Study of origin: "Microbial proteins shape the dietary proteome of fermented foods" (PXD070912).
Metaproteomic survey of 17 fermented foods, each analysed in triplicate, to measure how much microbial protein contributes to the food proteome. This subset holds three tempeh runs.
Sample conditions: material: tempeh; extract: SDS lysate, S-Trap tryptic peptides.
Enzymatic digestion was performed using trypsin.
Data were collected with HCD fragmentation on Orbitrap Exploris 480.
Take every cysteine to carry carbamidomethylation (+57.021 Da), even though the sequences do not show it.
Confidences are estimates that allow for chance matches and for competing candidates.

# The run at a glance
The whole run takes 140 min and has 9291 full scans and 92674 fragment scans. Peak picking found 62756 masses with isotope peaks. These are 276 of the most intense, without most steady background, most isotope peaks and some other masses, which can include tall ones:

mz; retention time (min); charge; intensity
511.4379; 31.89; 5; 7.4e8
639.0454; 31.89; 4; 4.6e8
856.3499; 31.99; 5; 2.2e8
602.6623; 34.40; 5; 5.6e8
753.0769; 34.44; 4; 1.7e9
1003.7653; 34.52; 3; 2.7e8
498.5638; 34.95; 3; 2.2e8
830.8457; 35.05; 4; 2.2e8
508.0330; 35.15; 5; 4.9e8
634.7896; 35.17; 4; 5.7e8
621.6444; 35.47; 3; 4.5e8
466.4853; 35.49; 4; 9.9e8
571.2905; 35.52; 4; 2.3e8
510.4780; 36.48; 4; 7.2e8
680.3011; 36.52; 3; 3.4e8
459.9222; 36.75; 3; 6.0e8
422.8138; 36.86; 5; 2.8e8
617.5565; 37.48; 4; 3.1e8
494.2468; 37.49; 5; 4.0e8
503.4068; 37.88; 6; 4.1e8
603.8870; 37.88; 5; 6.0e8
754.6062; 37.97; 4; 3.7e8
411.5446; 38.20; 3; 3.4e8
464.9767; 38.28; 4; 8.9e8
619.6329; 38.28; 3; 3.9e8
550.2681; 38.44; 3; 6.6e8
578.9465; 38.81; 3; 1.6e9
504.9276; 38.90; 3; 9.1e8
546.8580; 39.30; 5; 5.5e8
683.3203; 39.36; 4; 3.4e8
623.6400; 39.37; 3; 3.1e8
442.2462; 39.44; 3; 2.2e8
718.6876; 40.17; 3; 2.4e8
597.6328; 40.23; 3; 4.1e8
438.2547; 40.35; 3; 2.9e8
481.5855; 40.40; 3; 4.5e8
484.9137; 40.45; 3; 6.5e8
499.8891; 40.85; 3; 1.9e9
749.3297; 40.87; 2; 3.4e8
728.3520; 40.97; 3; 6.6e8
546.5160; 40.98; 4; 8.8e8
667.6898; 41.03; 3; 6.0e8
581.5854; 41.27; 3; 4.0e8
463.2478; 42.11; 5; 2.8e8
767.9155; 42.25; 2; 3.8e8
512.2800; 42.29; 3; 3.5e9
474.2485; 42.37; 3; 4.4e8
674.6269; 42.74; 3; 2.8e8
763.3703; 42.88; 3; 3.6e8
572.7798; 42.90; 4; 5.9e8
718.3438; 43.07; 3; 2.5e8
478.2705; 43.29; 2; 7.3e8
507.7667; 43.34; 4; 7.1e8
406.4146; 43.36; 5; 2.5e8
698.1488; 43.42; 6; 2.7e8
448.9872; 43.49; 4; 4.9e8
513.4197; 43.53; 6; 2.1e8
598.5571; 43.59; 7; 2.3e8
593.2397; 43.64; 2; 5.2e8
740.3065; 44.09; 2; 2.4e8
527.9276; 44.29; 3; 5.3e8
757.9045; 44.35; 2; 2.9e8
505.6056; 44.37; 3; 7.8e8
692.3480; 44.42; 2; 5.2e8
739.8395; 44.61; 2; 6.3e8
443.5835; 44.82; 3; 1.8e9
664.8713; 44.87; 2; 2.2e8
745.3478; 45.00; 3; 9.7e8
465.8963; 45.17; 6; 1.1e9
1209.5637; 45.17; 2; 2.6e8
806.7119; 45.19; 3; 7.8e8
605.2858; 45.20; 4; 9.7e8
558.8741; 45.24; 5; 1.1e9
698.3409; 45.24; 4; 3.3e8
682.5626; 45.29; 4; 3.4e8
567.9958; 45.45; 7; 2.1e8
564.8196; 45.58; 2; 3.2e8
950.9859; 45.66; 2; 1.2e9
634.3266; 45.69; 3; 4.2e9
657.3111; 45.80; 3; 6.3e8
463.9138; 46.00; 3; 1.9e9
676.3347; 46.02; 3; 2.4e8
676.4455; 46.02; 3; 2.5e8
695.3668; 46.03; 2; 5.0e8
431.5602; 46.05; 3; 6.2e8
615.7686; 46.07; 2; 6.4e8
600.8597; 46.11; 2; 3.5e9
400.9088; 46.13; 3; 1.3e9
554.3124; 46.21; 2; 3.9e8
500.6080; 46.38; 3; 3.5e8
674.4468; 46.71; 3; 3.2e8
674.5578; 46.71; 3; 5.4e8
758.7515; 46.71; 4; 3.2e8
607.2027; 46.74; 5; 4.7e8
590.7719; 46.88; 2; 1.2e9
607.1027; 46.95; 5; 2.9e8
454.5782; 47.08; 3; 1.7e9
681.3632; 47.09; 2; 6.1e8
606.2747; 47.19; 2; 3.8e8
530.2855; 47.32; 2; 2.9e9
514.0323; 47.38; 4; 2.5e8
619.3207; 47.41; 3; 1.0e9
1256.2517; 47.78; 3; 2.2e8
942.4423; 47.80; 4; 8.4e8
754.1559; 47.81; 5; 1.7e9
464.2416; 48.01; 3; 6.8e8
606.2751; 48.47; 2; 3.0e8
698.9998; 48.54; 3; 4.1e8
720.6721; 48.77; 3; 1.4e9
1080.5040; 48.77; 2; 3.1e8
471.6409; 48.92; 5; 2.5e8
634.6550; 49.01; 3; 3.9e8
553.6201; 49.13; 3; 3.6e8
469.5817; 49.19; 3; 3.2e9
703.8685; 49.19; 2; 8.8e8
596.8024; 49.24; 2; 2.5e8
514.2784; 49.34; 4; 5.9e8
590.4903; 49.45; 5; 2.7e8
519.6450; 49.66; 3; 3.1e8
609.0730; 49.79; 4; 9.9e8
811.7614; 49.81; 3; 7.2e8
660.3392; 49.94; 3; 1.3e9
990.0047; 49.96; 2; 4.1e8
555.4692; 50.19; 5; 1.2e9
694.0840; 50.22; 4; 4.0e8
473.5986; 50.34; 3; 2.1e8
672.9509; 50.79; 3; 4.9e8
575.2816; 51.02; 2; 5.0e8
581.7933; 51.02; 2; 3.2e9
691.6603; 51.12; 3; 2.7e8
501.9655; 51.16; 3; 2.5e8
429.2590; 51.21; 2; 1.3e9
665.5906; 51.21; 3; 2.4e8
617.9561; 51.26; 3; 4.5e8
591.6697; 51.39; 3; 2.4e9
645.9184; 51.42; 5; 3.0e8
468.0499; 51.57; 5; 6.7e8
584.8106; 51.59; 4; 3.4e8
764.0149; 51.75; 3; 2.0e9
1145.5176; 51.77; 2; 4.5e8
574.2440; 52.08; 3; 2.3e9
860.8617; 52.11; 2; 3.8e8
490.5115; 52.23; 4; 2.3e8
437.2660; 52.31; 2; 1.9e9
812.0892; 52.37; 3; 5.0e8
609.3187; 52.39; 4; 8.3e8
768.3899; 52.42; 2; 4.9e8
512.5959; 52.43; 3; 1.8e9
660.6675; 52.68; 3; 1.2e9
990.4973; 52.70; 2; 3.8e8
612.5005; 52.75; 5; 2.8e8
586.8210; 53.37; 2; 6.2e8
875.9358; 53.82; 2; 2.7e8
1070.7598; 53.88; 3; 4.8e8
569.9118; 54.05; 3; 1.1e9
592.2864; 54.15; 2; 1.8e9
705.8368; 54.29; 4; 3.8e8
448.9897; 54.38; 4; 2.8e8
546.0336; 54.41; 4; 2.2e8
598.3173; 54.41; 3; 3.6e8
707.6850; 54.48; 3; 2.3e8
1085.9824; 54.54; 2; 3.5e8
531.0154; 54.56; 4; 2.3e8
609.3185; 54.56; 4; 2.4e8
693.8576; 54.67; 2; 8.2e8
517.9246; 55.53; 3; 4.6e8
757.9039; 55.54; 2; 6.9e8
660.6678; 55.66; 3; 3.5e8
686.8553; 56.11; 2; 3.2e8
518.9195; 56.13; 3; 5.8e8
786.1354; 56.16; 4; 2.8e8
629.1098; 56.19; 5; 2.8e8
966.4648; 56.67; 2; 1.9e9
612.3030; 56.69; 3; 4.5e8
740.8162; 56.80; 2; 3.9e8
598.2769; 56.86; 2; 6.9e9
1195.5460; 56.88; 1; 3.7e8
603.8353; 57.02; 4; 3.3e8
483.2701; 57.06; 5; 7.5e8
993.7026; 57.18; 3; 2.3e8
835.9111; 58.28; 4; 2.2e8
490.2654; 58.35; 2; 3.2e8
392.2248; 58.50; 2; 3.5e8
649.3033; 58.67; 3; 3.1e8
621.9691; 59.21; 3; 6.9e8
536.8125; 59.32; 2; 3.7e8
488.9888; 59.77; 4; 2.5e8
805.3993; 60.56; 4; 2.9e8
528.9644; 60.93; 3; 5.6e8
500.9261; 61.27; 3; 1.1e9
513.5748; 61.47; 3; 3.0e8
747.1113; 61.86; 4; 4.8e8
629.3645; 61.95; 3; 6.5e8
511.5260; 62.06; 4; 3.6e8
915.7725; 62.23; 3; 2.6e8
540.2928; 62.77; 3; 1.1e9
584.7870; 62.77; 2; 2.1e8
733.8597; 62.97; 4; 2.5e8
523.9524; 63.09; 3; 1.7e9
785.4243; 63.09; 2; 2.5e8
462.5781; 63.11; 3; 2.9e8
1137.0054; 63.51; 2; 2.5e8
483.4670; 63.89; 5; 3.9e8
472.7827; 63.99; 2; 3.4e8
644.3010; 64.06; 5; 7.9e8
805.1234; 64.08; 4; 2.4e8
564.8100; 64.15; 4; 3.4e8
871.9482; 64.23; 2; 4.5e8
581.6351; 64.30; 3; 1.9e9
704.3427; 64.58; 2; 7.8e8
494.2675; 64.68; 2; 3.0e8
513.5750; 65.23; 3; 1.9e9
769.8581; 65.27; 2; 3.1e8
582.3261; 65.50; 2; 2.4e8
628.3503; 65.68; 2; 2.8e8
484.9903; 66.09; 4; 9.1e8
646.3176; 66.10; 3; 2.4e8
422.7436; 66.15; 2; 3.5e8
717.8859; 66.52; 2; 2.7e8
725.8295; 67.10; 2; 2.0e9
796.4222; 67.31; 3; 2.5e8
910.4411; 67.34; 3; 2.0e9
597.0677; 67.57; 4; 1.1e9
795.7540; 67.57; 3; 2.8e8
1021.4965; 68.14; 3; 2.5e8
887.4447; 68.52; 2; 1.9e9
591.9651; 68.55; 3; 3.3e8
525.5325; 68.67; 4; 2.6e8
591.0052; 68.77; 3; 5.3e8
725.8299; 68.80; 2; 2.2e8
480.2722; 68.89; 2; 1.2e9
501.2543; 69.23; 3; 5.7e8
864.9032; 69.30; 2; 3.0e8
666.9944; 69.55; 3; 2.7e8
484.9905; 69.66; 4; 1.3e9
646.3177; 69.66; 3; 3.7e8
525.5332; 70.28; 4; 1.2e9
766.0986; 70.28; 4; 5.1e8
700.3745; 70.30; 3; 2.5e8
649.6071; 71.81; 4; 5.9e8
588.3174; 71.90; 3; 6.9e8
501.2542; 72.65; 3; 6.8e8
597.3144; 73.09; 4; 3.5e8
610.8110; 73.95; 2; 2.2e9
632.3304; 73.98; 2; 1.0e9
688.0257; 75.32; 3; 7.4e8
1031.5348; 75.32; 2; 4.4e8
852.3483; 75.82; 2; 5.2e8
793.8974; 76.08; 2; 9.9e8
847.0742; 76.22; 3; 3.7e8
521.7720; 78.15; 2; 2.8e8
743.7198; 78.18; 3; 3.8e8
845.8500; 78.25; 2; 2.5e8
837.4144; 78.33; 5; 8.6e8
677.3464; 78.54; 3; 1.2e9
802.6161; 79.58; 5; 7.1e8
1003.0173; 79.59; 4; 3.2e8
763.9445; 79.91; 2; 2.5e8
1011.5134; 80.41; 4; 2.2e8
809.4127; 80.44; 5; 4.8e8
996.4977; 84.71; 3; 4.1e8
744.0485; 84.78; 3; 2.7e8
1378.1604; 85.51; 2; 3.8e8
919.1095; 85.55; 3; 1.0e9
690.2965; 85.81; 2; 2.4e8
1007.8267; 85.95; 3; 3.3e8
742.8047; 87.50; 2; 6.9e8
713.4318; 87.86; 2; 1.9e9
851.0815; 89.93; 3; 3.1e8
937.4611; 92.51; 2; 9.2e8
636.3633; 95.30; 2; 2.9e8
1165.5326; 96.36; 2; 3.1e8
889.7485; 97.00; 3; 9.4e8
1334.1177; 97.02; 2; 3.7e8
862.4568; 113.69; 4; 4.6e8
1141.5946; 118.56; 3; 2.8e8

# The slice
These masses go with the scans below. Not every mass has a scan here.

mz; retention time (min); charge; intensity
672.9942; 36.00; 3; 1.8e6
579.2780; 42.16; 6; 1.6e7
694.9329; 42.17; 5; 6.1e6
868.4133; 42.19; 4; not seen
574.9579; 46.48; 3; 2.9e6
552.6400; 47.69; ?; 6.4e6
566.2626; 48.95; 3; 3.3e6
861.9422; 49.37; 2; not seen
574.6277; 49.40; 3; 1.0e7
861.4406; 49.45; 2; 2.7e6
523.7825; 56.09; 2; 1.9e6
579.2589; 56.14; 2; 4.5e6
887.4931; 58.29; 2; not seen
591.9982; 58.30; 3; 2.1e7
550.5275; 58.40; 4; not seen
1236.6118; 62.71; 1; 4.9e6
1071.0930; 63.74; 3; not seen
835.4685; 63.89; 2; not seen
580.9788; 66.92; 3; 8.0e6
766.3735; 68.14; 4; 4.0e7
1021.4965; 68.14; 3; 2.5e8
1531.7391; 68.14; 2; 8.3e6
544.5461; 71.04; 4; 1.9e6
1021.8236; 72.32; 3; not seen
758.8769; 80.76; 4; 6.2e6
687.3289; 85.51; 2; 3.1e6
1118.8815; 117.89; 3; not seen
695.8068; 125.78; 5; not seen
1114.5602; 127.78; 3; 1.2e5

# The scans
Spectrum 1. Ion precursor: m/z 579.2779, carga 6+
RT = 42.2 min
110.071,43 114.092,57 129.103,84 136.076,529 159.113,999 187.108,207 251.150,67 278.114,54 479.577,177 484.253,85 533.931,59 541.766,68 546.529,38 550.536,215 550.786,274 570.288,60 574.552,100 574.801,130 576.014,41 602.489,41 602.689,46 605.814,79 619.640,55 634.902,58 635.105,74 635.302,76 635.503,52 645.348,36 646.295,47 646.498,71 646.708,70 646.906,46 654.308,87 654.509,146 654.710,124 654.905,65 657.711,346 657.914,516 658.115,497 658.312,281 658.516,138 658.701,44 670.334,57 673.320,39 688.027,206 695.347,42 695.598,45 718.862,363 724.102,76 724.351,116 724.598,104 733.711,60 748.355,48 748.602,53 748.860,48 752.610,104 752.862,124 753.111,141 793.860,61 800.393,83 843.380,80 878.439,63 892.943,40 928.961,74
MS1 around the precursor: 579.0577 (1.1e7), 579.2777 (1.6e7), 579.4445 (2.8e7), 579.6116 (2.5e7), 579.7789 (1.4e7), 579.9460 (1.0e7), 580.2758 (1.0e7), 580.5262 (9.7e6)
Assignments: 110.071 [immonium H] | 136.076 [immonium Y] | 159.113 [a2] | 187.108 [b2] | 278.114 [int GGY] | 479.577 [y12 3+] | 484.253 [y8 2+] | 533.931 [y13 3+] | 541.766 [y9 2+] | 605.814 [y10 2+] | 619.640 [y16 3+] | 670.334 [y11 2+] | 718.862 [y12 2+] | 800.393 [y13 2+] | 878.439 [y15 2+] | 928.961 [y16 2+]
Match: SVGGYNDDANKQHDITGVYPEKDTGRHHFGR
Estimated confidence: probable, 90%
Runners-up: -

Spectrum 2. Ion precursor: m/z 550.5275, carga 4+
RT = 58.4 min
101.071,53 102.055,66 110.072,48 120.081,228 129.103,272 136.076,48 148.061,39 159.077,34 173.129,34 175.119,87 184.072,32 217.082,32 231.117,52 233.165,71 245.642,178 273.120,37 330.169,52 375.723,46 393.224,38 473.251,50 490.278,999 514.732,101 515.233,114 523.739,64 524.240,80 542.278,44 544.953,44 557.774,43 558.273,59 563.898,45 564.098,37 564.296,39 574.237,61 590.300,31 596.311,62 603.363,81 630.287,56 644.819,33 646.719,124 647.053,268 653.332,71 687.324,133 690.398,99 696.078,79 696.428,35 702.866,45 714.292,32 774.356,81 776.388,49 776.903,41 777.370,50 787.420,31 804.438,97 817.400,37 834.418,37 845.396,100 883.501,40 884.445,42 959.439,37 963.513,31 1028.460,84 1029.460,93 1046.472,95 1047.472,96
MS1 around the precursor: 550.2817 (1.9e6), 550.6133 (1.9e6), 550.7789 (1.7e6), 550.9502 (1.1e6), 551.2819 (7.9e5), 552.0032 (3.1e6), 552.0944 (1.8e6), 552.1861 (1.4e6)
Assignments: 101.071 [a1] | 102.055 [immonium E] | 110.072 [immonium H] | 120.081 [immonium F] | 148.061 [y1] | 596.311 [y10 2+] | 630.287 [b6-H2O] | 644.819 [y11-NH3 2+] | 653.332 [y11 2+] | 702.866 [y12 2+] | 834.418 [y7-NH3] | 884.445 [y15 2+]
Match: QFGVTDFVNPKDHNKPVQE
Estimated confidence: probable, 90%
Runners-up: -

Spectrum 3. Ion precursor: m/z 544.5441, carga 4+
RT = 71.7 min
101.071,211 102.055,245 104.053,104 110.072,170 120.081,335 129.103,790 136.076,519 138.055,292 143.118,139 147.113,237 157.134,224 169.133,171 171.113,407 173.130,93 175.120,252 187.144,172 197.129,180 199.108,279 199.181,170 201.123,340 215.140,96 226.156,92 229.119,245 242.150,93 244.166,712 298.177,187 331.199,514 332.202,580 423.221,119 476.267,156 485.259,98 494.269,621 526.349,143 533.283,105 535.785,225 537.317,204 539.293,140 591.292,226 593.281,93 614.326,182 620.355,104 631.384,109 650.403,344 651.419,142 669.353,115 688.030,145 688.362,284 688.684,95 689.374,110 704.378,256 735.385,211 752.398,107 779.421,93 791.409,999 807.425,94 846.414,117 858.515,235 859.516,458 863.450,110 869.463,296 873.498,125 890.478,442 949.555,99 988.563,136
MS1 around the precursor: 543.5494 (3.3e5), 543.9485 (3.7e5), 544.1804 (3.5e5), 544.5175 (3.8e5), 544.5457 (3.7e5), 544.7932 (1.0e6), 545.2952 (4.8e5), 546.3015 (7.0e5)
Assignments: 101.071 [immonium Q] | 110.072 [immonium H] | 136.076 [immonium Y] | 143.118 [a2] | 171.113 [b2] | 175.120 [y1] | 242.150 [b3] | 537.317 [y4] | 614.326 [y10 2+] | 620.355 [b7] | 650.403 [y5] | 669.353 [y11-H2O 2+] | 688.030 [y19 3+] | 688.362 [y19 3+ isotope] | 949.555 [y8]
Match: LGAAHLGLSQYDDAILAYKR
Estimated confidence: secure, 99%
Runners-up: -

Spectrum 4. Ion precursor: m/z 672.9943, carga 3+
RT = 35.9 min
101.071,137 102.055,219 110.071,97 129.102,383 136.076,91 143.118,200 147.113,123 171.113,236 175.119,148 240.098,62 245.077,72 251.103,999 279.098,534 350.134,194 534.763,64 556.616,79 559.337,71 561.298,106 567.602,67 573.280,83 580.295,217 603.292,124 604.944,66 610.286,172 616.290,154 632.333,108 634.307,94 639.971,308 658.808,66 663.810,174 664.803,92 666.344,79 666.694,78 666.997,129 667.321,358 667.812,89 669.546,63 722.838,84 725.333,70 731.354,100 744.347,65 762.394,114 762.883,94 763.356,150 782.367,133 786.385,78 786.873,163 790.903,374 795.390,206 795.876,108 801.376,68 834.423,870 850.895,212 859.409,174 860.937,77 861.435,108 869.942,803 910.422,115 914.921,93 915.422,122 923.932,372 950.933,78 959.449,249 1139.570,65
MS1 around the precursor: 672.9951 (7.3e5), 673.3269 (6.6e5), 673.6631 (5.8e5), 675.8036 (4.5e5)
Assignments: 101.071 [immonium Q] | 129.102 [y1-H2O] | 136.076 [immonium Y] | 147.113 [y1] | 251.103 [a2] | 279.098 [b2] | 350.134 [b3] | 556.616 [y17 3+] | 561.298 [y6] | 580.295 [y18 3+] | 632.333 [y7] | 666.997 [precursor-H2O 3+] | 667.321 [precursor-NH3 3+] | 762.394 [y15 2+] | 763.356 [b15-H2O 2+] | 790.903 [y16 2+] | 795.390 [y8] | 834.423 [y17 2+] | 860.937 [y18-H2O 2+] | 861.435 [y18-NH3 2+] | 869.942 [y18 2+] | 910.422 [y9] | 1139.570 [y11]
Match: DYASGGAQKTKDYASGAAQK
Estimated confidence: secure, 99%
Runners-up: -

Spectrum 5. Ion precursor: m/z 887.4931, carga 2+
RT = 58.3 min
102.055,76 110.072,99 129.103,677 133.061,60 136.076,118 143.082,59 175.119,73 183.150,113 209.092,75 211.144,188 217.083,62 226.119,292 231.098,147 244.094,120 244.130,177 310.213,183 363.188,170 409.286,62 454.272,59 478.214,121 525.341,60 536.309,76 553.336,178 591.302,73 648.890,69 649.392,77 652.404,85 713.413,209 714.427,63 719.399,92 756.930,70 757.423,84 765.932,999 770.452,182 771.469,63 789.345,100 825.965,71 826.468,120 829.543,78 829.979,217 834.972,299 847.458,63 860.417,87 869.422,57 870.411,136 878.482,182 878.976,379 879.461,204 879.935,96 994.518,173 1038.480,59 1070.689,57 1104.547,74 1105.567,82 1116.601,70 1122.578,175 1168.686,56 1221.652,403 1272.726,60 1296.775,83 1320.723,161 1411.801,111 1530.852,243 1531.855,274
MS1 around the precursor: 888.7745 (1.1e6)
Assignments: 102.055 [immonium E] | 175.119 [y1] | 211.144 [b2-NH3] | 454.272 [b4] | 525.341 [a5] | 536.309 [b5-NH3] | 553.336 [b5] | 652.404 [b6] | 878.482 [precursor-H2O 2+] | 878.976 [precursor-NH3 2+] | 1122.578 [y9] | 1221.652 [y10] | 1320.723 [y11]
Match: KVQ(+0.98)PVVDFTVKLDER
Estimated confidence: uncertain, 45%
Runners-up: -

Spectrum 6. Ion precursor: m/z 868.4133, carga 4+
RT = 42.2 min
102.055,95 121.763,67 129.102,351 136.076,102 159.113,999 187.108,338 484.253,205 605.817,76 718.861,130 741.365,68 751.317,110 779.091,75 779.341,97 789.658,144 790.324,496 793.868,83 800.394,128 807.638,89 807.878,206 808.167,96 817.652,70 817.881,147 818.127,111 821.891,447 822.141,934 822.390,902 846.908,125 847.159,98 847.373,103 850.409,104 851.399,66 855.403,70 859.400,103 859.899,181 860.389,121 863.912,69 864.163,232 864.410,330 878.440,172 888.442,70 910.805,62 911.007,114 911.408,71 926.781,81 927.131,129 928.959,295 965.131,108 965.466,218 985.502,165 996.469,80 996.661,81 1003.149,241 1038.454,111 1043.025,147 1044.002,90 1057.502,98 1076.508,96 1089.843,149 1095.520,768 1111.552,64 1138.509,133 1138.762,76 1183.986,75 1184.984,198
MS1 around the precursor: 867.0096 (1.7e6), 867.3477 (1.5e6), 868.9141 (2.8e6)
Same neutral mass as scan 1, at another charge and at about the same time. Shared peaks include scan 1's b2, y8 2+, y10 2+, y12 2+, y13 2+, y15 2+ and y16 2+.
Assignments: 102.055 [immonium E] | 136.076 [immonium Y] | 159.113 [a2] | 187.108 [b2] | 484.253 [y8 2+] | 605.817 [y10 2+] | 718.861 [y12 2+] | 741.365 [y19 3+] | 751.317 [b14 2+] | 800.394 [y13 2+] | 821.891 [y29 4+] | 822.141 [y29 4+ isotope] | 822.390 [y29 4+ 2nd isotope] | 863.912 [precursor-H2O 4+] | 864.163 [precursor-NH3 4+] | 864.410 [precursor-NH3 4+ isotope] | 878.440 [y15 2+] | 888.442 [y23 3+] | 926.781 [y24 3+] | 928.959 [y16 2+] | 965.131 [y25 3+] | 965.466 [y25 3+ isotope] | 985.502 [y17 2+] | 1003.149 [y26 3+] | 1043.025 [y18 2+] | 1057.502 [y27 3+] | 1076.508 [y28 3+] | 1095.520 [y29 3+] | 1111.552 [y19 2+]
Match: SVGGYNDDANKQHDITGVYPEKDTGRHHFGR
Estimated confidence: secure, 99%
Runners-up: -

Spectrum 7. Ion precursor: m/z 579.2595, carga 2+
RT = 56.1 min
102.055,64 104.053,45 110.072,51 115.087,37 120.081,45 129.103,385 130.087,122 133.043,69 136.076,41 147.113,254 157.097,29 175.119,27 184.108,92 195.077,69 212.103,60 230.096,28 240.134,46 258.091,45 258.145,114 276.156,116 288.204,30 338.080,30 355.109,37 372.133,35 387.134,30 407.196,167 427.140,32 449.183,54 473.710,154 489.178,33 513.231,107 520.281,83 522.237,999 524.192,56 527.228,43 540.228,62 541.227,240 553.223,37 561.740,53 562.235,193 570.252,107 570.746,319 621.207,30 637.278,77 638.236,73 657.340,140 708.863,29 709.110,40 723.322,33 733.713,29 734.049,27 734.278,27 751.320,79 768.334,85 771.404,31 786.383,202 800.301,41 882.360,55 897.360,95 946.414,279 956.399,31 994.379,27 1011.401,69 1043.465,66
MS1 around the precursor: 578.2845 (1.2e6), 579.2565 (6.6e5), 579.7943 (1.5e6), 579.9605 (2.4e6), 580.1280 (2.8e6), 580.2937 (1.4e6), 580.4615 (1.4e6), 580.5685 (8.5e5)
Assignments: 102.055 [immonium E] | 104.053 [immonium M] | 110.072 [immonium H] | 129.103 [y1-H2O] | 130.087 [y1-NH3] | 133.043 [immonium C(cam)] | 147.113 [y1] | 184.108 [a2] | 195.077 [b2-NH3] | 212.103 [b2] | 230.096 [int PC-CO] | 258.091 [int PC] | 258.145 [y2-H2O] | 276.156 [y2] | 355.109 [b3-NH3] | 372.133 [b3] | 387.134 [int PCE] | 407.196 [y3] | 427.140 [int CEH] | 473.710 [y7 2+] | 513.231 [y8-H2O 2+] | 520.281 [y4] | 522.237 [y8 2+] | 524.192 [int PCEH] | 540.228 [int CEHI] | 570.252 [precursor-H2O 2+] | 570.746 [precursor-NH3 2+] | 621.207 [b5-NH3] | 637.278 [int PCEHI] | 638.236 [b5] | 657.340 [y5] | 723.322 [a6] | 751.320 [b6] | 786.383 [y6] | 882.360 [b7] | 946.414 [y7] | 994.379 [b8-NH3] | 1011.401 [b8] | 1043.465 [y8]
Match: NPCEHIMEK
Estimated confidence: secure, 99%
Runners-up: -

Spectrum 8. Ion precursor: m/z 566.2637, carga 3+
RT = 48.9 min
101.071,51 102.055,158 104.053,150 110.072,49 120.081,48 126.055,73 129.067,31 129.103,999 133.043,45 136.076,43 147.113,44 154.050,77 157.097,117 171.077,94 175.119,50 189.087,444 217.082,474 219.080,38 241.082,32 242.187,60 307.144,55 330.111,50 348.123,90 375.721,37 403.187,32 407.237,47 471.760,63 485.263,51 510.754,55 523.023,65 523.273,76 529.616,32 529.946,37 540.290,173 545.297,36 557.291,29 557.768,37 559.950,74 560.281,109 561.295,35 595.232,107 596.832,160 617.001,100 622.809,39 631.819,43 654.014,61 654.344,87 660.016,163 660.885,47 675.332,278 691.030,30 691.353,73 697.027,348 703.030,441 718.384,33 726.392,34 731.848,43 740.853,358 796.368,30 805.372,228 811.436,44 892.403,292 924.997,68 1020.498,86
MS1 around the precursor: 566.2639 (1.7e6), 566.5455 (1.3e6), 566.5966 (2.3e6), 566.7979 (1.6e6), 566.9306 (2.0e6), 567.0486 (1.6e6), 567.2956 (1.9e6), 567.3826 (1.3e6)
Assignments: 101.071 [immonium Q] | 102.055 [immonium E] | 104.053 [immonium M] | 129.103 [y1-H2O] | 133.043 [immonium C(cam)] | 147.113 [y1] | 189.087 [a2] | 217.082 [b2] | 307.144 [y2] | 330.111 [b3-H2O] | 348.123 [b3] | 510.754 [y8 2+] | 595.232 [y4] | 622.809 [y10-H2O 2+] | 631.819 [y10 2+] | 675.332 [y11 2+] | 731.848 [y12-H2O 2+] | 740.853 [y12 2+] | 796.368 [y13-H2O 2+] | 805.372 [b7] | 892.403 [b8] | 1020.498 [y8]
Match: SEMSELKSPICQCK
Estimated confidence: secure, 99%
Runners-up: -

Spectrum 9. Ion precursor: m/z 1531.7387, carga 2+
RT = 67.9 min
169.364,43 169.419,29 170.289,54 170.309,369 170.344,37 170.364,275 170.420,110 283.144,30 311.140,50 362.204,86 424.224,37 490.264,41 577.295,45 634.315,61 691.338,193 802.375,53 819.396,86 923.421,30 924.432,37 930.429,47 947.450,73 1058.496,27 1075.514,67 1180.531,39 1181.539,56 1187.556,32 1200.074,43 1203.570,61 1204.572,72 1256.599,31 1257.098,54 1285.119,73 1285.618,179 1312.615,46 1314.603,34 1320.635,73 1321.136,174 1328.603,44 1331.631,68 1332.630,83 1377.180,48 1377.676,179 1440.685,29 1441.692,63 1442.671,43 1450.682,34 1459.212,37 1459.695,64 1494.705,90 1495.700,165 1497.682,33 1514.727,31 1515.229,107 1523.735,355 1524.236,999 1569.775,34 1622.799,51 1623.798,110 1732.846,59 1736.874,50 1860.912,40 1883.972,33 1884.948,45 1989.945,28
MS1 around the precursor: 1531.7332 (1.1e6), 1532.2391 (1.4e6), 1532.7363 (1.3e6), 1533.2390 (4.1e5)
Assignments: 283.144 [a2] | 311.140 [b2] | 362.204 [y3] | 424.224 [b3] | 490.264 [y4] | 577.295 [y5] | 634.315 [y6] | 691.338 [y7] | 802.375 [y8-NH3] | 819.396 [y8] | 923.421 [b8] | 930.429 [y9-NH3] | 947.450 [y9] | 1075.514 [y10] | 1180.531 [b10] | 1181.539 [b10 isotope] | 1203.570 [y11] | 1204.572 [y11 isotope] | 1314.603 [y12-NH3] | 1331.631 [y12] | 1332.630 [y12 isotope] | 1440.685 [b12] | 1494.705 [y13] | 1622.799 [y14]
Match: FYLAGNQEQEFLKYQQQQQGGSQSQK
Estimated confidence: secure, 99%
Runners-up: -

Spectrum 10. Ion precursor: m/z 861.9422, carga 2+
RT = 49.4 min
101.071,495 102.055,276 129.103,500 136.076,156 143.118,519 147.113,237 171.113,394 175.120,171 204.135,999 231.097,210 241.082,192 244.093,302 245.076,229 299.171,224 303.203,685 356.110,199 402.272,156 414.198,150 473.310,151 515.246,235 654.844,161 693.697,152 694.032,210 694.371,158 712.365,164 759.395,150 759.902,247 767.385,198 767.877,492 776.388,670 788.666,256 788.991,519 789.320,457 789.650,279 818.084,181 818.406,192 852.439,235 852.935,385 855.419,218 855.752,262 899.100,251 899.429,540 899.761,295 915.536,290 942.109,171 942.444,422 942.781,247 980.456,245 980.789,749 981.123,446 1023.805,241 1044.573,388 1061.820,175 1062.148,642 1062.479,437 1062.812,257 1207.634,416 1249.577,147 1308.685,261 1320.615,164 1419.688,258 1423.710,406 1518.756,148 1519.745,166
Assignments: 101.071 [immonium Q] | 102.055 [immonium E] | 129.103 [y1-H2O] | 136.076 [immonium Y] | 143.118 [a2] | 147.113 [y1] | 171.113 [b2] | 204.135 [y2] | 244.093 [int QD] | 299.171 [b3] | 303.203 [y3] | 402.272 [y4] | 414.198 [b4] | 473.310 [y5] | 515.246 [b5] | 654.844 [y12 2+] | 712.365 [y13 2+] | 767.385 [y14-H2O 2+] | 767.877 [y14-NH3 2+] | 776.388 [y14 2+] | 852.439 [precursor-H2O 2+] | 852.935 [precursor-NH3 2+] | 915.536 [y9] | 1044.573 [y10] | 1207.634 [y11] | 1249.577 [b11] | 1308.685 [y12] | 1320.615 [b12] | 1419.688 [b13] | 1423.710 [y13] | 1518.756 [b14]
Match: AVQDTYENAKEAVVGK picked at isotope +1
Estimated confidence: secure, 99%
Runners-up: -

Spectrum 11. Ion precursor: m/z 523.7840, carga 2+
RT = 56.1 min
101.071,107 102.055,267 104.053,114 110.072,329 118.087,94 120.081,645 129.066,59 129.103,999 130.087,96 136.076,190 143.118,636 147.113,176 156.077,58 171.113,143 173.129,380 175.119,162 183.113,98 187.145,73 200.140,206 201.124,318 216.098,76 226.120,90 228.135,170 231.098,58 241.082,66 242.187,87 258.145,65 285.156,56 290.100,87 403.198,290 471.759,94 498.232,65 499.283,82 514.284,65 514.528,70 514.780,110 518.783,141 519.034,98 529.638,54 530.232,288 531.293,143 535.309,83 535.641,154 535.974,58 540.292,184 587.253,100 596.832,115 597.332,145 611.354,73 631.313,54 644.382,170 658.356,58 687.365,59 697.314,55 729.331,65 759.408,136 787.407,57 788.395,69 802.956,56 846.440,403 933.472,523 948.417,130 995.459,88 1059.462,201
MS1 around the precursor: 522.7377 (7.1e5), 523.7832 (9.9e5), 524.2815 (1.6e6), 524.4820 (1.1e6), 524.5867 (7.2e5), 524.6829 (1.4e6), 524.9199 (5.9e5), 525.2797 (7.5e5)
Assignments: 104.053 [immonium M] | 118.087 [y1] | 173.129 [a2] | 183.113 [b2-H2O] | 201.124 [b2] | 290.100 [int SSD] | 403.198 [y4] | 514.780 [precursor-H2O 2+] | 531.293 [y5] | 644.382 [y6] | 759.408 [y7] | 846.440 [y8] | 933.472 [y9]
Match: ISSDLKPGMV
Estimated confidence: secure, 99%
Runners-up: -

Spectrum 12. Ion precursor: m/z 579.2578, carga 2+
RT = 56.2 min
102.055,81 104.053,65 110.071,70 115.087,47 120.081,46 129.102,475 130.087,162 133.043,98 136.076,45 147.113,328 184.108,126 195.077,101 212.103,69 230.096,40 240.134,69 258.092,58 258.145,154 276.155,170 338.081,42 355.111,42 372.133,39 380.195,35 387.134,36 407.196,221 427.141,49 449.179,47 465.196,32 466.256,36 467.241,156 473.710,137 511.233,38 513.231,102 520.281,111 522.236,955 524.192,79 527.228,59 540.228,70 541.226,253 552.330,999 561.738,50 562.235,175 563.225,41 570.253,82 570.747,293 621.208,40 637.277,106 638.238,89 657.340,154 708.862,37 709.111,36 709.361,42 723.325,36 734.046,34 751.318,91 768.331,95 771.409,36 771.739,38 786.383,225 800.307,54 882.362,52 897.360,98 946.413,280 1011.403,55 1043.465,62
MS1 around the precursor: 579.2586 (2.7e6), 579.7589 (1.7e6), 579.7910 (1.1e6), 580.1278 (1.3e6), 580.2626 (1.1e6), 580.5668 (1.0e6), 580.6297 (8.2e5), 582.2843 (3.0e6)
The same precursor as scan 7 and at about the same time. Recurring here: scan 7's y3, y4, y5, y6, y7, y7 2+, y8 and y8 2+.
Assignments: 102.055 [immonium E] | 104.053 [immonium M] | 110.071 [immonium H] | 129.102 [y1-H2O] | 130.087 [y1-NH3] | 133.043 [immonium C(cam)] | 147.113 [y1] | 184.108 [a2] | 195.077 [b2-NH3] | 212.103 [b2] | 230.096 [int PC-CO] | 258.092 [int PC] | 258.145 [y2-H2O] | 276.155 [y2] | 355.111 [b3-NH3] | 372.133 [b3] | 380.195 [int EHI] | 387.134 [int PCE] | 407.196 [y3] | 427.141 [int CEH] | 465.196 [y7-NH3 2+] | 473.710 [y7 2+] | 511.233 [int EHIM] | 513.231 [y8-H2O 2+] | 520.281 [y4] | 522.236 [y8 2+] | 524.192 [int PCEH] | 540.228 [int CEHI] | 570.253 [precursor-H2O 2+] | 570.747 [precursor-NH3 2+] | 621.208 [b5-NH3] | 637.277 [int PCEHI] | 638.238 [b5] | 657.340 [y5] | 723.325 [a6] | 751.318 [b6] | 786.383 [y6] | 882.362 [b7] | 946.413 [y7] | 1011.403 [b8] | 1043.465 [y8]
Match: NPCEHIMEK
Estimated confidence: secure, 99%
Runners-up: -

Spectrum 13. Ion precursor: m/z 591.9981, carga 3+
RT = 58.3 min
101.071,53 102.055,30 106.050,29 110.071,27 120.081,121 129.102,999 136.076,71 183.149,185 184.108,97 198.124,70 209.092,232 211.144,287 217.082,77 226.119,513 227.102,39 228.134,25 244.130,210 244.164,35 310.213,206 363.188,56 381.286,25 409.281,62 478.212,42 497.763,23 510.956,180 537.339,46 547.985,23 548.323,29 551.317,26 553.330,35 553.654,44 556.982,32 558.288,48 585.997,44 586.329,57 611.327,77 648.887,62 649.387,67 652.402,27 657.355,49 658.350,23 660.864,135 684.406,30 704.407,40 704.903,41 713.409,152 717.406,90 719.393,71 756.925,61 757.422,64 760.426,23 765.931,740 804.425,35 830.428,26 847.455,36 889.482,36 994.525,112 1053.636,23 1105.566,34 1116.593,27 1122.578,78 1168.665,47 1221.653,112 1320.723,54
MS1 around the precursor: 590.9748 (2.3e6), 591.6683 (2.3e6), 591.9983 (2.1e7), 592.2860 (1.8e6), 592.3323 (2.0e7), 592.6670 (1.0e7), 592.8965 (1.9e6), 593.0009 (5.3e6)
Assignments: 120.081 [immonium F] | 129.102 [y1-H2O] | 226.119 [b3-H2O] | 244.130 [b3] | 510.956 [y12 3+] | 585.997 [precursor-H2O 3+] | 586.329 [precursor-H2O 3+ isotope] | 660.864 [y10 2+] | 717.406 [y11 2+] | 756.925 [y12-H2O 2+] | 757.422 [y12-NH3 2+] | 765.931 [y12 2+] | 1320.723 [y10]
Match: AATPIIWNPTMRKFK
Estimated confidence: outside chance, 25%
Runners-up: -

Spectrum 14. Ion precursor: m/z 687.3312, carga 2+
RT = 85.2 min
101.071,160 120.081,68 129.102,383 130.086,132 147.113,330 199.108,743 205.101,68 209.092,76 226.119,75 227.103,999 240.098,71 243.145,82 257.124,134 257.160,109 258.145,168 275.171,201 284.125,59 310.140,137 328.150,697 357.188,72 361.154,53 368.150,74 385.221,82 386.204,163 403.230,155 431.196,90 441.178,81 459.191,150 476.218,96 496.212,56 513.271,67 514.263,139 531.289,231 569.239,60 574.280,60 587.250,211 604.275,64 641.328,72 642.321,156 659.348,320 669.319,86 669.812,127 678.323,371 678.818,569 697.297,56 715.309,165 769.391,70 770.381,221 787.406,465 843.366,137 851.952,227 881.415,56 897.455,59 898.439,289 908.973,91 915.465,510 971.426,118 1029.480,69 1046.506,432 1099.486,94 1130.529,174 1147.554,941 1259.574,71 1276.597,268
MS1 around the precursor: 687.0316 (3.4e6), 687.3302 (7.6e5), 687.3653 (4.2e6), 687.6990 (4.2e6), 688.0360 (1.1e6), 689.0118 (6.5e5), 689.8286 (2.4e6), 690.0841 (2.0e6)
Assignments: 101.071 [immonium Q] | 129.102 [y1-H2O] | 130.086 [y1-NH3] | 147.113 [y1] | 199.108 [a2] | 209.092 [b2-H2O] | 227.103 [b2] | 257.124 [int QQ] | 257.160 [y2-H2O] | 258.145 [y2-NH3] | 275.171 [y2] | 310.140 [b3-H2O] | 328.150 [b3] | 361.154 [int TMQ] | 385.221 [y3-H2O] | 386.204 [y3-NH3] | 403.230 [y3] | 431.196 [a4] | 441.178 [b4-H2O] | 459.191 [b4] | 514.263 [y4-NH3] | 531.289 [y4] | 569.239 [b5-H2O] | 574.280 [y9 2+] | 587.250 [b5] | 642.321 [y5-NH3] | 659.348 [y5] | 678.323 [precursor-H2O 2+] | 678.818 [precursor-NH3 2+] | 697.297 [b6-H2O] | 715.309 [b6] | 770.381 [y6-NH3] | 787.406 [y6] | 843.366 [b7] | 898.439 [y7-NH3] | 915.465 [y7] | 971.426 [b8] | 1029.480 [y8-NH3] | 1046.506 [y8] | 1099.486 [b9] | 1130.529 [y9-NH3] | 1147.554 [y9] | 1259.574 [y10-NH3] | 1276.597 [y10]
Match: PETMQQQQQQK
Estimated confidence: secure, 99%
Runners-up: -

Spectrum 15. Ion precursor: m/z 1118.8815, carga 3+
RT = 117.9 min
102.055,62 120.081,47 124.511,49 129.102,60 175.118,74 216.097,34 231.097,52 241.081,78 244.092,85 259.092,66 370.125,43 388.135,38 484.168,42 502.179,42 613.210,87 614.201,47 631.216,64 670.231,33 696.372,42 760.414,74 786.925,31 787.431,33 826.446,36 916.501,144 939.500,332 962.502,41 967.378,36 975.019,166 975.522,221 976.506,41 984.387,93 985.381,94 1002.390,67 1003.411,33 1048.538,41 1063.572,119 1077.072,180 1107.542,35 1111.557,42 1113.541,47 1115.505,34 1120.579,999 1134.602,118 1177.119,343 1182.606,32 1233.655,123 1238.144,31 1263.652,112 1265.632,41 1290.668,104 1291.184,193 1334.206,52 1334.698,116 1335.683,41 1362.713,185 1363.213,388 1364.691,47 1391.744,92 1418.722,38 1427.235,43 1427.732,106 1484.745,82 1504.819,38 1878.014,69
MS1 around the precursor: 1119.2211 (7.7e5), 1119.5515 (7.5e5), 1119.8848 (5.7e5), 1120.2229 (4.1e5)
Assignments: 102.055 [a1] | 120.081 [immonium F] | 175.118 [y1] | 216.097 [int EN-CO] | 231.097 [a2] | 241.081 [b2-H2O] | 244.092 [int EN] | 259.092 [b2] | 370.125 [b3-H2O] | 388.135 [b3] | 484.168 [b4-H2O] | 502.179 [b4] | 613.210 [b5-H2O] | 614.201 [b5-NH3] | 631.216 [b5] | 670.231 [b6-H2O] | 696.372 [y12 2+] | 760.414 [y6] | 826.446 [y14 2+] | 916.501 [y8] | 939.500 [y16 2+] | 975.019 [y17 2+] | 975.522 [y17 2+ isotope] | 984.387 [b9-H2O] | 985.381 [b9-NH3] | 1002.390 [b9] | 1048.538 [y18 2+] | 1063.572 [y9] | 1077.072 [y19 2+] | 1111.557 [y20-H2O 2+] | 1115.505 [b10] | 1120.579 [y20 2+] | 1134.602 [y10] | 1177.119 [y21 2+] | 1233.655 [y22 2+] | 1263.652 [y11] | 1290.668 [y23 2+] | 1334.206 [y24 2+] | 1334.698 [y24 2+ isotope] | 1362.713 [y25 2+] | 1363.213 [y25 2+ isotope] | 1391.744 [y12] | 1418.722 [y26-NH3 2+] | 1427.235 [y26 2+] | 1427.732 [y26 2+ isotope] | 1504.819 [y13] | 1878.014 [y16]
Match: EEENEGSNILSGFAPEFLKEAFGVNMQIVR
Estimated confidence: secure, 99%
Runners-up: -

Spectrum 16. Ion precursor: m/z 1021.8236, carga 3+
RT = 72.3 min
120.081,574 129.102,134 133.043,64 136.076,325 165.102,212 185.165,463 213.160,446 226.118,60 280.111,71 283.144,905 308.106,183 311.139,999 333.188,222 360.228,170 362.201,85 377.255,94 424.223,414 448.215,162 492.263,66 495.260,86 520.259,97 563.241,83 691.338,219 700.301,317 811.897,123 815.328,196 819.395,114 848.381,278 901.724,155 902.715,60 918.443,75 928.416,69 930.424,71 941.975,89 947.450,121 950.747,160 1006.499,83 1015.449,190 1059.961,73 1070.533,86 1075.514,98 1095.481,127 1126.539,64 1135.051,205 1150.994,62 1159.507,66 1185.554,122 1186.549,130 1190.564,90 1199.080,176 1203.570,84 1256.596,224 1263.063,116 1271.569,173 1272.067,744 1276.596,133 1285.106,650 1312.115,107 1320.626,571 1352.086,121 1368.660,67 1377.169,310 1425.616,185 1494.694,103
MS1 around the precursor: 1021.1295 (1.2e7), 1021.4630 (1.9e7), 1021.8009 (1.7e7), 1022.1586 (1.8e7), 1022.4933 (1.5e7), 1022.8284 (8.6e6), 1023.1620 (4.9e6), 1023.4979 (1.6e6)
Relative to scan 9, this peptide measures about 0.99 Da heavier. Recurring here: scan 9's b3, y3, y7, y8, y9, y10, y11 and y13.
Assignments: 120.081 [immonium F] | 129.102 [y1-H2O] | 136.076 [immonium Y] | 283.144 [a2] | 311.139 [b2] | 362.201 [y3] | 424.223 [b3] | 495.260 [b4] | 691.338 [y7] | 811.897 [y14 2+] | 819.395 [y8] | 918.443 [y24 3+] | 930.424 [y9-NH3] | 941.975 [y16 2+] | 947.450 [y9] | 1006.499 [y17 2+] | 1070.533 [y18 2+] | 1075.514 [y10] | 1126.539 [y19-NH3 2+] | 1135.051 [y19 2+] | 1185.554 [y11-H2O] | 1186.549 [y11-NH3] | 1190.564 [y20-NH3 2+] | 1199.080 [y20 2+] | 1203.570 [y11] | 1256.596 [y21 2+] | 1276.596 [y22-NH3 2+] | 1285.106 [y22 2+] | 1312.115 [y23-NH3 2+] | 1320.626 [y23 2+] | 1368.660 [y24-NH3 2+] | 1377.169 [y24 2+] | 1494.694 [y13]
Match: FYLAGN(+0.98)QEQEFLKYQQQQQGGSQSQK
Estimated confidence: probable, 95%
Runners-up: -

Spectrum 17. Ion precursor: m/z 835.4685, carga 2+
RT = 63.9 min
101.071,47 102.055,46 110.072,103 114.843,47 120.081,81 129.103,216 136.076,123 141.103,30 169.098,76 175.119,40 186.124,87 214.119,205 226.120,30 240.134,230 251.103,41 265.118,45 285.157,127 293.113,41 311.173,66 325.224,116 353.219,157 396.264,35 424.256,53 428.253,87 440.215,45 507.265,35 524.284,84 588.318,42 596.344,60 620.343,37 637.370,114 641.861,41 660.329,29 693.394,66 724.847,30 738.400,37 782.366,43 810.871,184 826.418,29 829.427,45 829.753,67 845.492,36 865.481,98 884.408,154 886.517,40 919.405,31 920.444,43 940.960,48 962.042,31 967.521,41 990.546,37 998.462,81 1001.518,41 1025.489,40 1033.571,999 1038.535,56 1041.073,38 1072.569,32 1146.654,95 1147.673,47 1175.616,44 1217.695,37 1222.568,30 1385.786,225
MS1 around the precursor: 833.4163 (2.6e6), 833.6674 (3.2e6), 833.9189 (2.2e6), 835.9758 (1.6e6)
Assignments: 129.103 [y1-H2O] | 141.103 [int AP-CO] | 169.098 [int AP] | 186.124 [a2] | 214.119 [b2] | 240.134 [int APA] | 285.157 [b3] | 311.173 [int APAA] | 353.219 [int PAAI] | 428.253 [y4] | 524.284 [b6] | 596.344 [y6] | 620.343 [b7-NH3] | 637.370 [b7] | 693.394 [y15 2+] | 865.481 [y9] | 1033.571 [y11] | 1146.654 [y12] | 1217.695 [y13] | 1385.786 [y15]
Match: NVAPAAIPAPATPAPPSK
Estimated confidence: probable, 90%
Runners-up: -

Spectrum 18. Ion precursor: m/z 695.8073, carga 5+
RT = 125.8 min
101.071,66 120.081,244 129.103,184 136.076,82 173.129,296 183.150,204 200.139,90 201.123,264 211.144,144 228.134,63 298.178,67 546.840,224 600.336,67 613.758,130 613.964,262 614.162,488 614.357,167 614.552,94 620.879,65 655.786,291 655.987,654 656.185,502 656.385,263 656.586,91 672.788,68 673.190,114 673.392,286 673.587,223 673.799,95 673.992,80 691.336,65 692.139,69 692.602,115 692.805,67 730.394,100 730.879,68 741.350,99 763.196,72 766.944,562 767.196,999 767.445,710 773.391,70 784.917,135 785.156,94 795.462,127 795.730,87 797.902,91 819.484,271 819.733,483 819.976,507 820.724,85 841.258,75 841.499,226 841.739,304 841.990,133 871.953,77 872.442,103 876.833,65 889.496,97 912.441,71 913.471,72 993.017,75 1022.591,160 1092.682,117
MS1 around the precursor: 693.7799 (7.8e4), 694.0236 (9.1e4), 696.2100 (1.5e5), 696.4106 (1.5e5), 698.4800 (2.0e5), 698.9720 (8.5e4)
Assignments: -
Match: not identified

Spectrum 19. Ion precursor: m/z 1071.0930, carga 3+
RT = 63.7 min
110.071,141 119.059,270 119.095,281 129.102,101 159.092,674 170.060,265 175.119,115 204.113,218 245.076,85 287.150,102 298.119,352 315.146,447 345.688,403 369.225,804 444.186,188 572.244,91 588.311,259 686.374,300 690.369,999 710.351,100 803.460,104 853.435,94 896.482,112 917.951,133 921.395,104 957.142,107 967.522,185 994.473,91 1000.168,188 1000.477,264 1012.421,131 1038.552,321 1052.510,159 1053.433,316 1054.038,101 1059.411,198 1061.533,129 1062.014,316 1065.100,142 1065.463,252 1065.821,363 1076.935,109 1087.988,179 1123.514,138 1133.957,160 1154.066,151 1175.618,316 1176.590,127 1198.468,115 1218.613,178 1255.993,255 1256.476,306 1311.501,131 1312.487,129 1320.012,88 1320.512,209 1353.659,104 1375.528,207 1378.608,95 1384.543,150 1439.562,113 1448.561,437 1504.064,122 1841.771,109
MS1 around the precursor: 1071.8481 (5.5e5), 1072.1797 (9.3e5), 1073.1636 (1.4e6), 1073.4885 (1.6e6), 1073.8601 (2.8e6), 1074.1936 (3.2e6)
Assignments: -
Match: unknown
A peptide near this m/z would explain some peaks: VDEYGNVEKQTDEYGNPVHAASVTYVATR (3+, m/z 1071.51): 175.119 [y1] | 896.482 [y8] | 967.522 [y9] | 1038.552 [y10] | 1175.618 [y11] | 1378.608 [b12] | 1841.771 [b16]

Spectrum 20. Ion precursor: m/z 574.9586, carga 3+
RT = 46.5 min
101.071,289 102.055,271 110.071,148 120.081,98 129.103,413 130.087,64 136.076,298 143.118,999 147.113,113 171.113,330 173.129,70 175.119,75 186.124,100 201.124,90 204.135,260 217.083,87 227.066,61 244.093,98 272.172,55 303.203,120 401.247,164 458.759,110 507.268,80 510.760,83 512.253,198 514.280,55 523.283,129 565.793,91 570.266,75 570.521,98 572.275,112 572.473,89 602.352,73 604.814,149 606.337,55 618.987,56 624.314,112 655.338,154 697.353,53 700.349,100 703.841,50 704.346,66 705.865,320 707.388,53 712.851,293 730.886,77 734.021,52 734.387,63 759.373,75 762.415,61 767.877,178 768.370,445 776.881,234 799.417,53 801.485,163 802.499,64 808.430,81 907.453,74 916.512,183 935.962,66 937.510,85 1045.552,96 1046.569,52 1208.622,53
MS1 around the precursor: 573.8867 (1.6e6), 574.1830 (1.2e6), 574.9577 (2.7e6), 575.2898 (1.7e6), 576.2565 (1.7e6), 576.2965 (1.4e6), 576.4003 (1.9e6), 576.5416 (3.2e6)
Assignments: 101.071 [immonium Q] | 102.055 [immonium E] | 129.103 [y1-H2O] | 130.087 [y1-NH3] | 136.076 [immonium Y] | 143.118 [a2] | 147.113 [y1] | 171.113 [b2] | 186.124 [y2-H2O] | 204.135 [y2] | 217.083 [int DT] | 244.093 [int QD] | 303.203 [y3] | 401.247 [y8 2+] | 458.759 [y9 2+] | 514.280 [y10-H2O 2+] | 523.283 [y10 2+] | 602.352 [y6] | 604.814 [y11 2+] | 655.338 [y12 2+] | 703.841 [y13-H2O 2+] | 704.346 [y13-H2O 2+ isotope] | 712.851 [y13 2+] | 767.877 [y14-H2O 2+] | 768.370 [y14-NH3 2+] | 776.881 [y14 2+] | 801.485 [y8] | 916.512 [y9] | 1045.552 [y10] | 1208.622 [y11]
Match: AVQDTYEN(+0.98)AKEAVVGK
Estimated confidence: secure, 99%
Runners-up: -

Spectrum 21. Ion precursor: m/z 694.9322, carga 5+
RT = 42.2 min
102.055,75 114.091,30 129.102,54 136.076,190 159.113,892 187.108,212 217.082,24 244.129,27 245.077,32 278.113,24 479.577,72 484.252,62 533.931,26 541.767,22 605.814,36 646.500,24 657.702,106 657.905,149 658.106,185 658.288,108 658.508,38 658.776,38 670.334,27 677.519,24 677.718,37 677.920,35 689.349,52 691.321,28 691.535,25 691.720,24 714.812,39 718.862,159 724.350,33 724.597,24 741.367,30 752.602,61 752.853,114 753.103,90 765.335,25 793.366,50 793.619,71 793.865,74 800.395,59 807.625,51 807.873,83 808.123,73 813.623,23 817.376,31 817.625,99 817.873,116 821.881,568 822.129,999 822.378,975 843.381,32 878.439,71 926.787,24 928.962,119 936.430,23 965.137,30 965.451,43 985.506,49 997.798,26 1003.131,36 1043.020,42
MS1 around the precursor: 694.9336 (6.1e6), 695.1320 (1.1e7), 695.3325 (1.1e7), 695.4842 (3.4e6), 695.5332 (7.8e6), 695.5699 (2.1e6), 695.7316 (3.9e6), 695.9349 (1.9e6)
The same neutral mass as scan 6, at another charge and at about the same time. The peaks in common include scan 6's y13 2+, y15 2+, y16 2+, y17 2+, y18 2+, y19 3+, y24 3+ and y25 3+.
Assignments: 102.055 [immonium E] | 136.076 [immonium Y] | 159.113 [a2] | 187.108 [b2] | 244.129 [b3] | 278.113 [int GGY] | 479.577 [y12 3+] | 484.252 [y8 2+] | 533.931 [y13 3+] | 541.767 [y9 2+] | 605.814 [y10 2+] | 670.334 [y11 2+] | 718.862 [y12 2+] | 741.367 [y19 3+] | 800.395 [y13 2+] | 878.439 [y15 2+] | 926.787 [y24 3+] | 928.962 [y16 2+] | 936.430 [b18 2+] | 965.137 [y25 3+] | 985.506 [y17 2+] | 1043.020 [y18 2+]
Match: SVGGYNDDANKQHDITGVYPEKDTGRHHFGR
Estimated confidence: secure, 99%
Runners-up: -

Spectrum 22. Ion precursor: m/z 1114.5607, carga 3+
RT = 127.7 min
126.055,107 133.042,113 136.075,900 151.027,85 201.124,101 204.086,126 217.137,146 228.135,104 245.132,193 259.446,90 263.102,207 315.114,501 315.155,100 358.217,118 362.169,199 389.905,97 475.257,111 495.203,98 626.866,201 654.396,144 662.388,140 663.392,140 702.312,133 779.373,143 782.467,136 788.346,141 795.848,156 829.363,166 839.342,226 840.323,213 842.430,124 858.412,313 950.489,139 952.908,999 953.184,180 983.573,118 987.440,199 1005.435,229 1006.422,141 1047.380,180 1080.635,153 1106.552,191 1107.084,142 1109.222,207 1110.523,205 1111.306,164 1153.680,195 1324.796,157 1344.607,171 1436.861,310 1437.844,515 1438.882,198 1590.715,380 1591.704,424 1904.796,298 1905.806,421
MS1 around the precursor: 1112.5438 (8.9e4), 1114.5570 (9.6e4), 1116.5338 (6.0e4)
Assignments: 133.042 [immonium C(cam)] | 217.137 [a2] | 228.135 [int GVA] | 245.132 [b2] | 315.114 [int PGC] | 358.217 [b3] | 626.866 [b13 2+] | 662.388 [b14 2+] | 795.848 [y13 2+] | 858.412 [y7] | 952.908 [y16 2+] | 983.573 [b10] | 987.440 [y8] | 1153.680 [b12] | 1436.861 [b15] | 1590.715 [y13] | 1904.796 [y16] | 1905.806 [y16 isotope]
Match: MIIIAQGKGALGVAIPGCPETFEEPQEQSNR picked at isotope +1
Estimated confidence: probable, 90%
Runners-up: -

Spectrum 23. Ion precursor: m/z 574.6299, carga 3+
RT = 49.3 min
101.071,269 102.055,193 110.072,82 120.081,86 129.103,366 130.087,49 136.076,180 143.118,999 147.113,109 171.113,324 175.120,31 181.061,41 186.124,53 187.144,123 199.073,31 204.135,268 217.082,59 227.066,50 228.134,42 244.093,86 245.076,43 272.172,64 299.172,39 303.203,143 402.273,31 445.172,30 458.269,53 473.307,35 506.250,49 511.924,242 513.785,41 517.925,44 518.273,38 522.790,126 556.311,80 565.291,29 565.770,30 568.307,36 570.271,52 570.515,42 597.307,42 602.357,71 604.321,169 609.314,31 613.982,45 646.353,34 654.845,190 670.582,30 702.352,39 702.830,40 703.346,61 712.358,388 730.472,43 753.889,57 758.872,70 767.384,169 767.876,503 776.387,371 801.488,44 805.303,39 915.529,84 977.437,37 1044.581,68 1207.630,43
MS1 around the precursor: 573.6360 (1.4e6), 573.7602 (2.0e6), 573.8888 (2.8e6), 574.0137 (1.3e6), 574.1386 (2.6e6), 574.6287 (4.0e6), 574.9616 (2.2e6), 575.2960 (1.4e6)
Compared with scan 20, the neutral mass is about 0.99 Da lighter. Recurring here: that scan's b2, y1, y2, y3, y6 and y8. Shifted by that mass, divided by the ion's charge: scan 20's y9 to 915.529, y9 2+ to 458.269, y10 2+ to 522.790, y11 to 1207.630, y11 2+ to 604.321.
Assignments: 101.071 [immonium Q] | 102.055 [immonium E] | 129.103 [y1-H2O] | 130.087 [y1-NH3] | 136.076 [immonium Y] | 143.118 [a2] | 147.113 [y1] | 171.113 [b2] | 186.124 [y2-H2O] | 199.073 [int DT-H2O] | 204.135 [y2] | 217.082 [int DT] | 228.134 [int VQ] | 244.093 [int QD] | 299.172 [b3] | 303.203 [y3] | 402.273 [y4] | 458.269 [y9 2+] | 473.307 [y5] | 513.785 [y10-H2O 2+] | 517.925 [y14 3+] | 522.790 [y10 2+] | 602.357 [y6] | 604.321 [y11 2+] | 654.845 [y12 2+] | 712.358 [y13 2+] | 767.384 [y14-H2O 2+] | 767.876 [y14-NH3 2+] | 776.387 [y14 2+] | 801.488 [y8] | 915.529 [y9] | 1207.630 [y11]
Match: AVQDTYENAKEAVVGK
Estimated confidence: secure, 99%
Runners-up: -

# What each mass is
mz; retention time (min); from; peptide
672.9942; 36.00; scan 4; DYASGGAQKTKDYASGAAQK
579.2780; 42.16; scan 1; SVGGYNDDANKQHDITGVYPEKDTGRHHFGR
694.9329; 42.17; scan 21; SVGGYNDDANKQHDITGVYPEKDTGRHHFGR
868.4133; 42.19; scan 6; SVGGYNDDANKQHDITGVYPEKDTGRHHFGR
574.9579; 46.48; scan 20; AVQDTYEN(+0.98)AKEAVVGK
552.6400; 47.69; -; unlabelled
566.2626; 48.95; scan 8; SEMSELKSPICQCK
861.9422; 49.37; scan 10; AVQDTYENAKEAVVGK picked at isotope +1
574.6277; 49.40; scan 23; AVQDTYENAKEAVVGK
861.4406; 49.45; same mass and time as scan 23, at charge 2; AVQDTYENAKEAVVGK
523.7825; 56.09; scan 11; ISSDLKPGMV
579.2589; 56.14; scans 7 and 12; NPCEHIMEK
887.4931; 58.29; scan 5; KVQ(+0.98)PVVDFTVKLDER (only a guess)
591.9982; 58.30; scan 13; AATPIIWNPTMRKFK (only a guess)
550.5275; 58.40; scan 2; QFGVTDFVNPKDHNKPVQE
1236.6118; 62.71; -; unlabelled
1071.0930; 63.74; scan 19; unlabelled
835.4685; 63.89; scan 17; NVAPAAIPAPATPAPPSK
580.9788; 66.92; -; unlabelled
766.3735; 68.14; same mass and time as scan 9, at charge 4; FYLAGNQEQEFLKYQQQQQGGSQSQK
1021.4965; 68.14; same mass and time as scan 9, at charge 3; FYLAGNQEQEFLKYQQQQQGGSQSQK
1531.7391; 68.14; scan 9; FYLAGNQEQEFLKYQQQQQGGSQSQK
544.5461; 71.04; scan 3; LGAAHLGLSQYDDAILAYKR
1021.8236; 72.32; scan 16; FYLAGN(+0.98)QEQEFLKYQQQQQGGSQSQK
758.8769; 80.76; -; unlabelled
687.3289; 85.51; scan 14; PETMQQQQQQK
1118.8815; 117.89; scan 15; EEENEGSNILSGFAPEFLKEAFGVNMQIVR
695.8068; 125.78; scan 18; unlabelled
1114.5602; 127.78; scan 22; MIIIAQGKGALGVAIPGCPETFEEPQEQSNR picked at isotope +1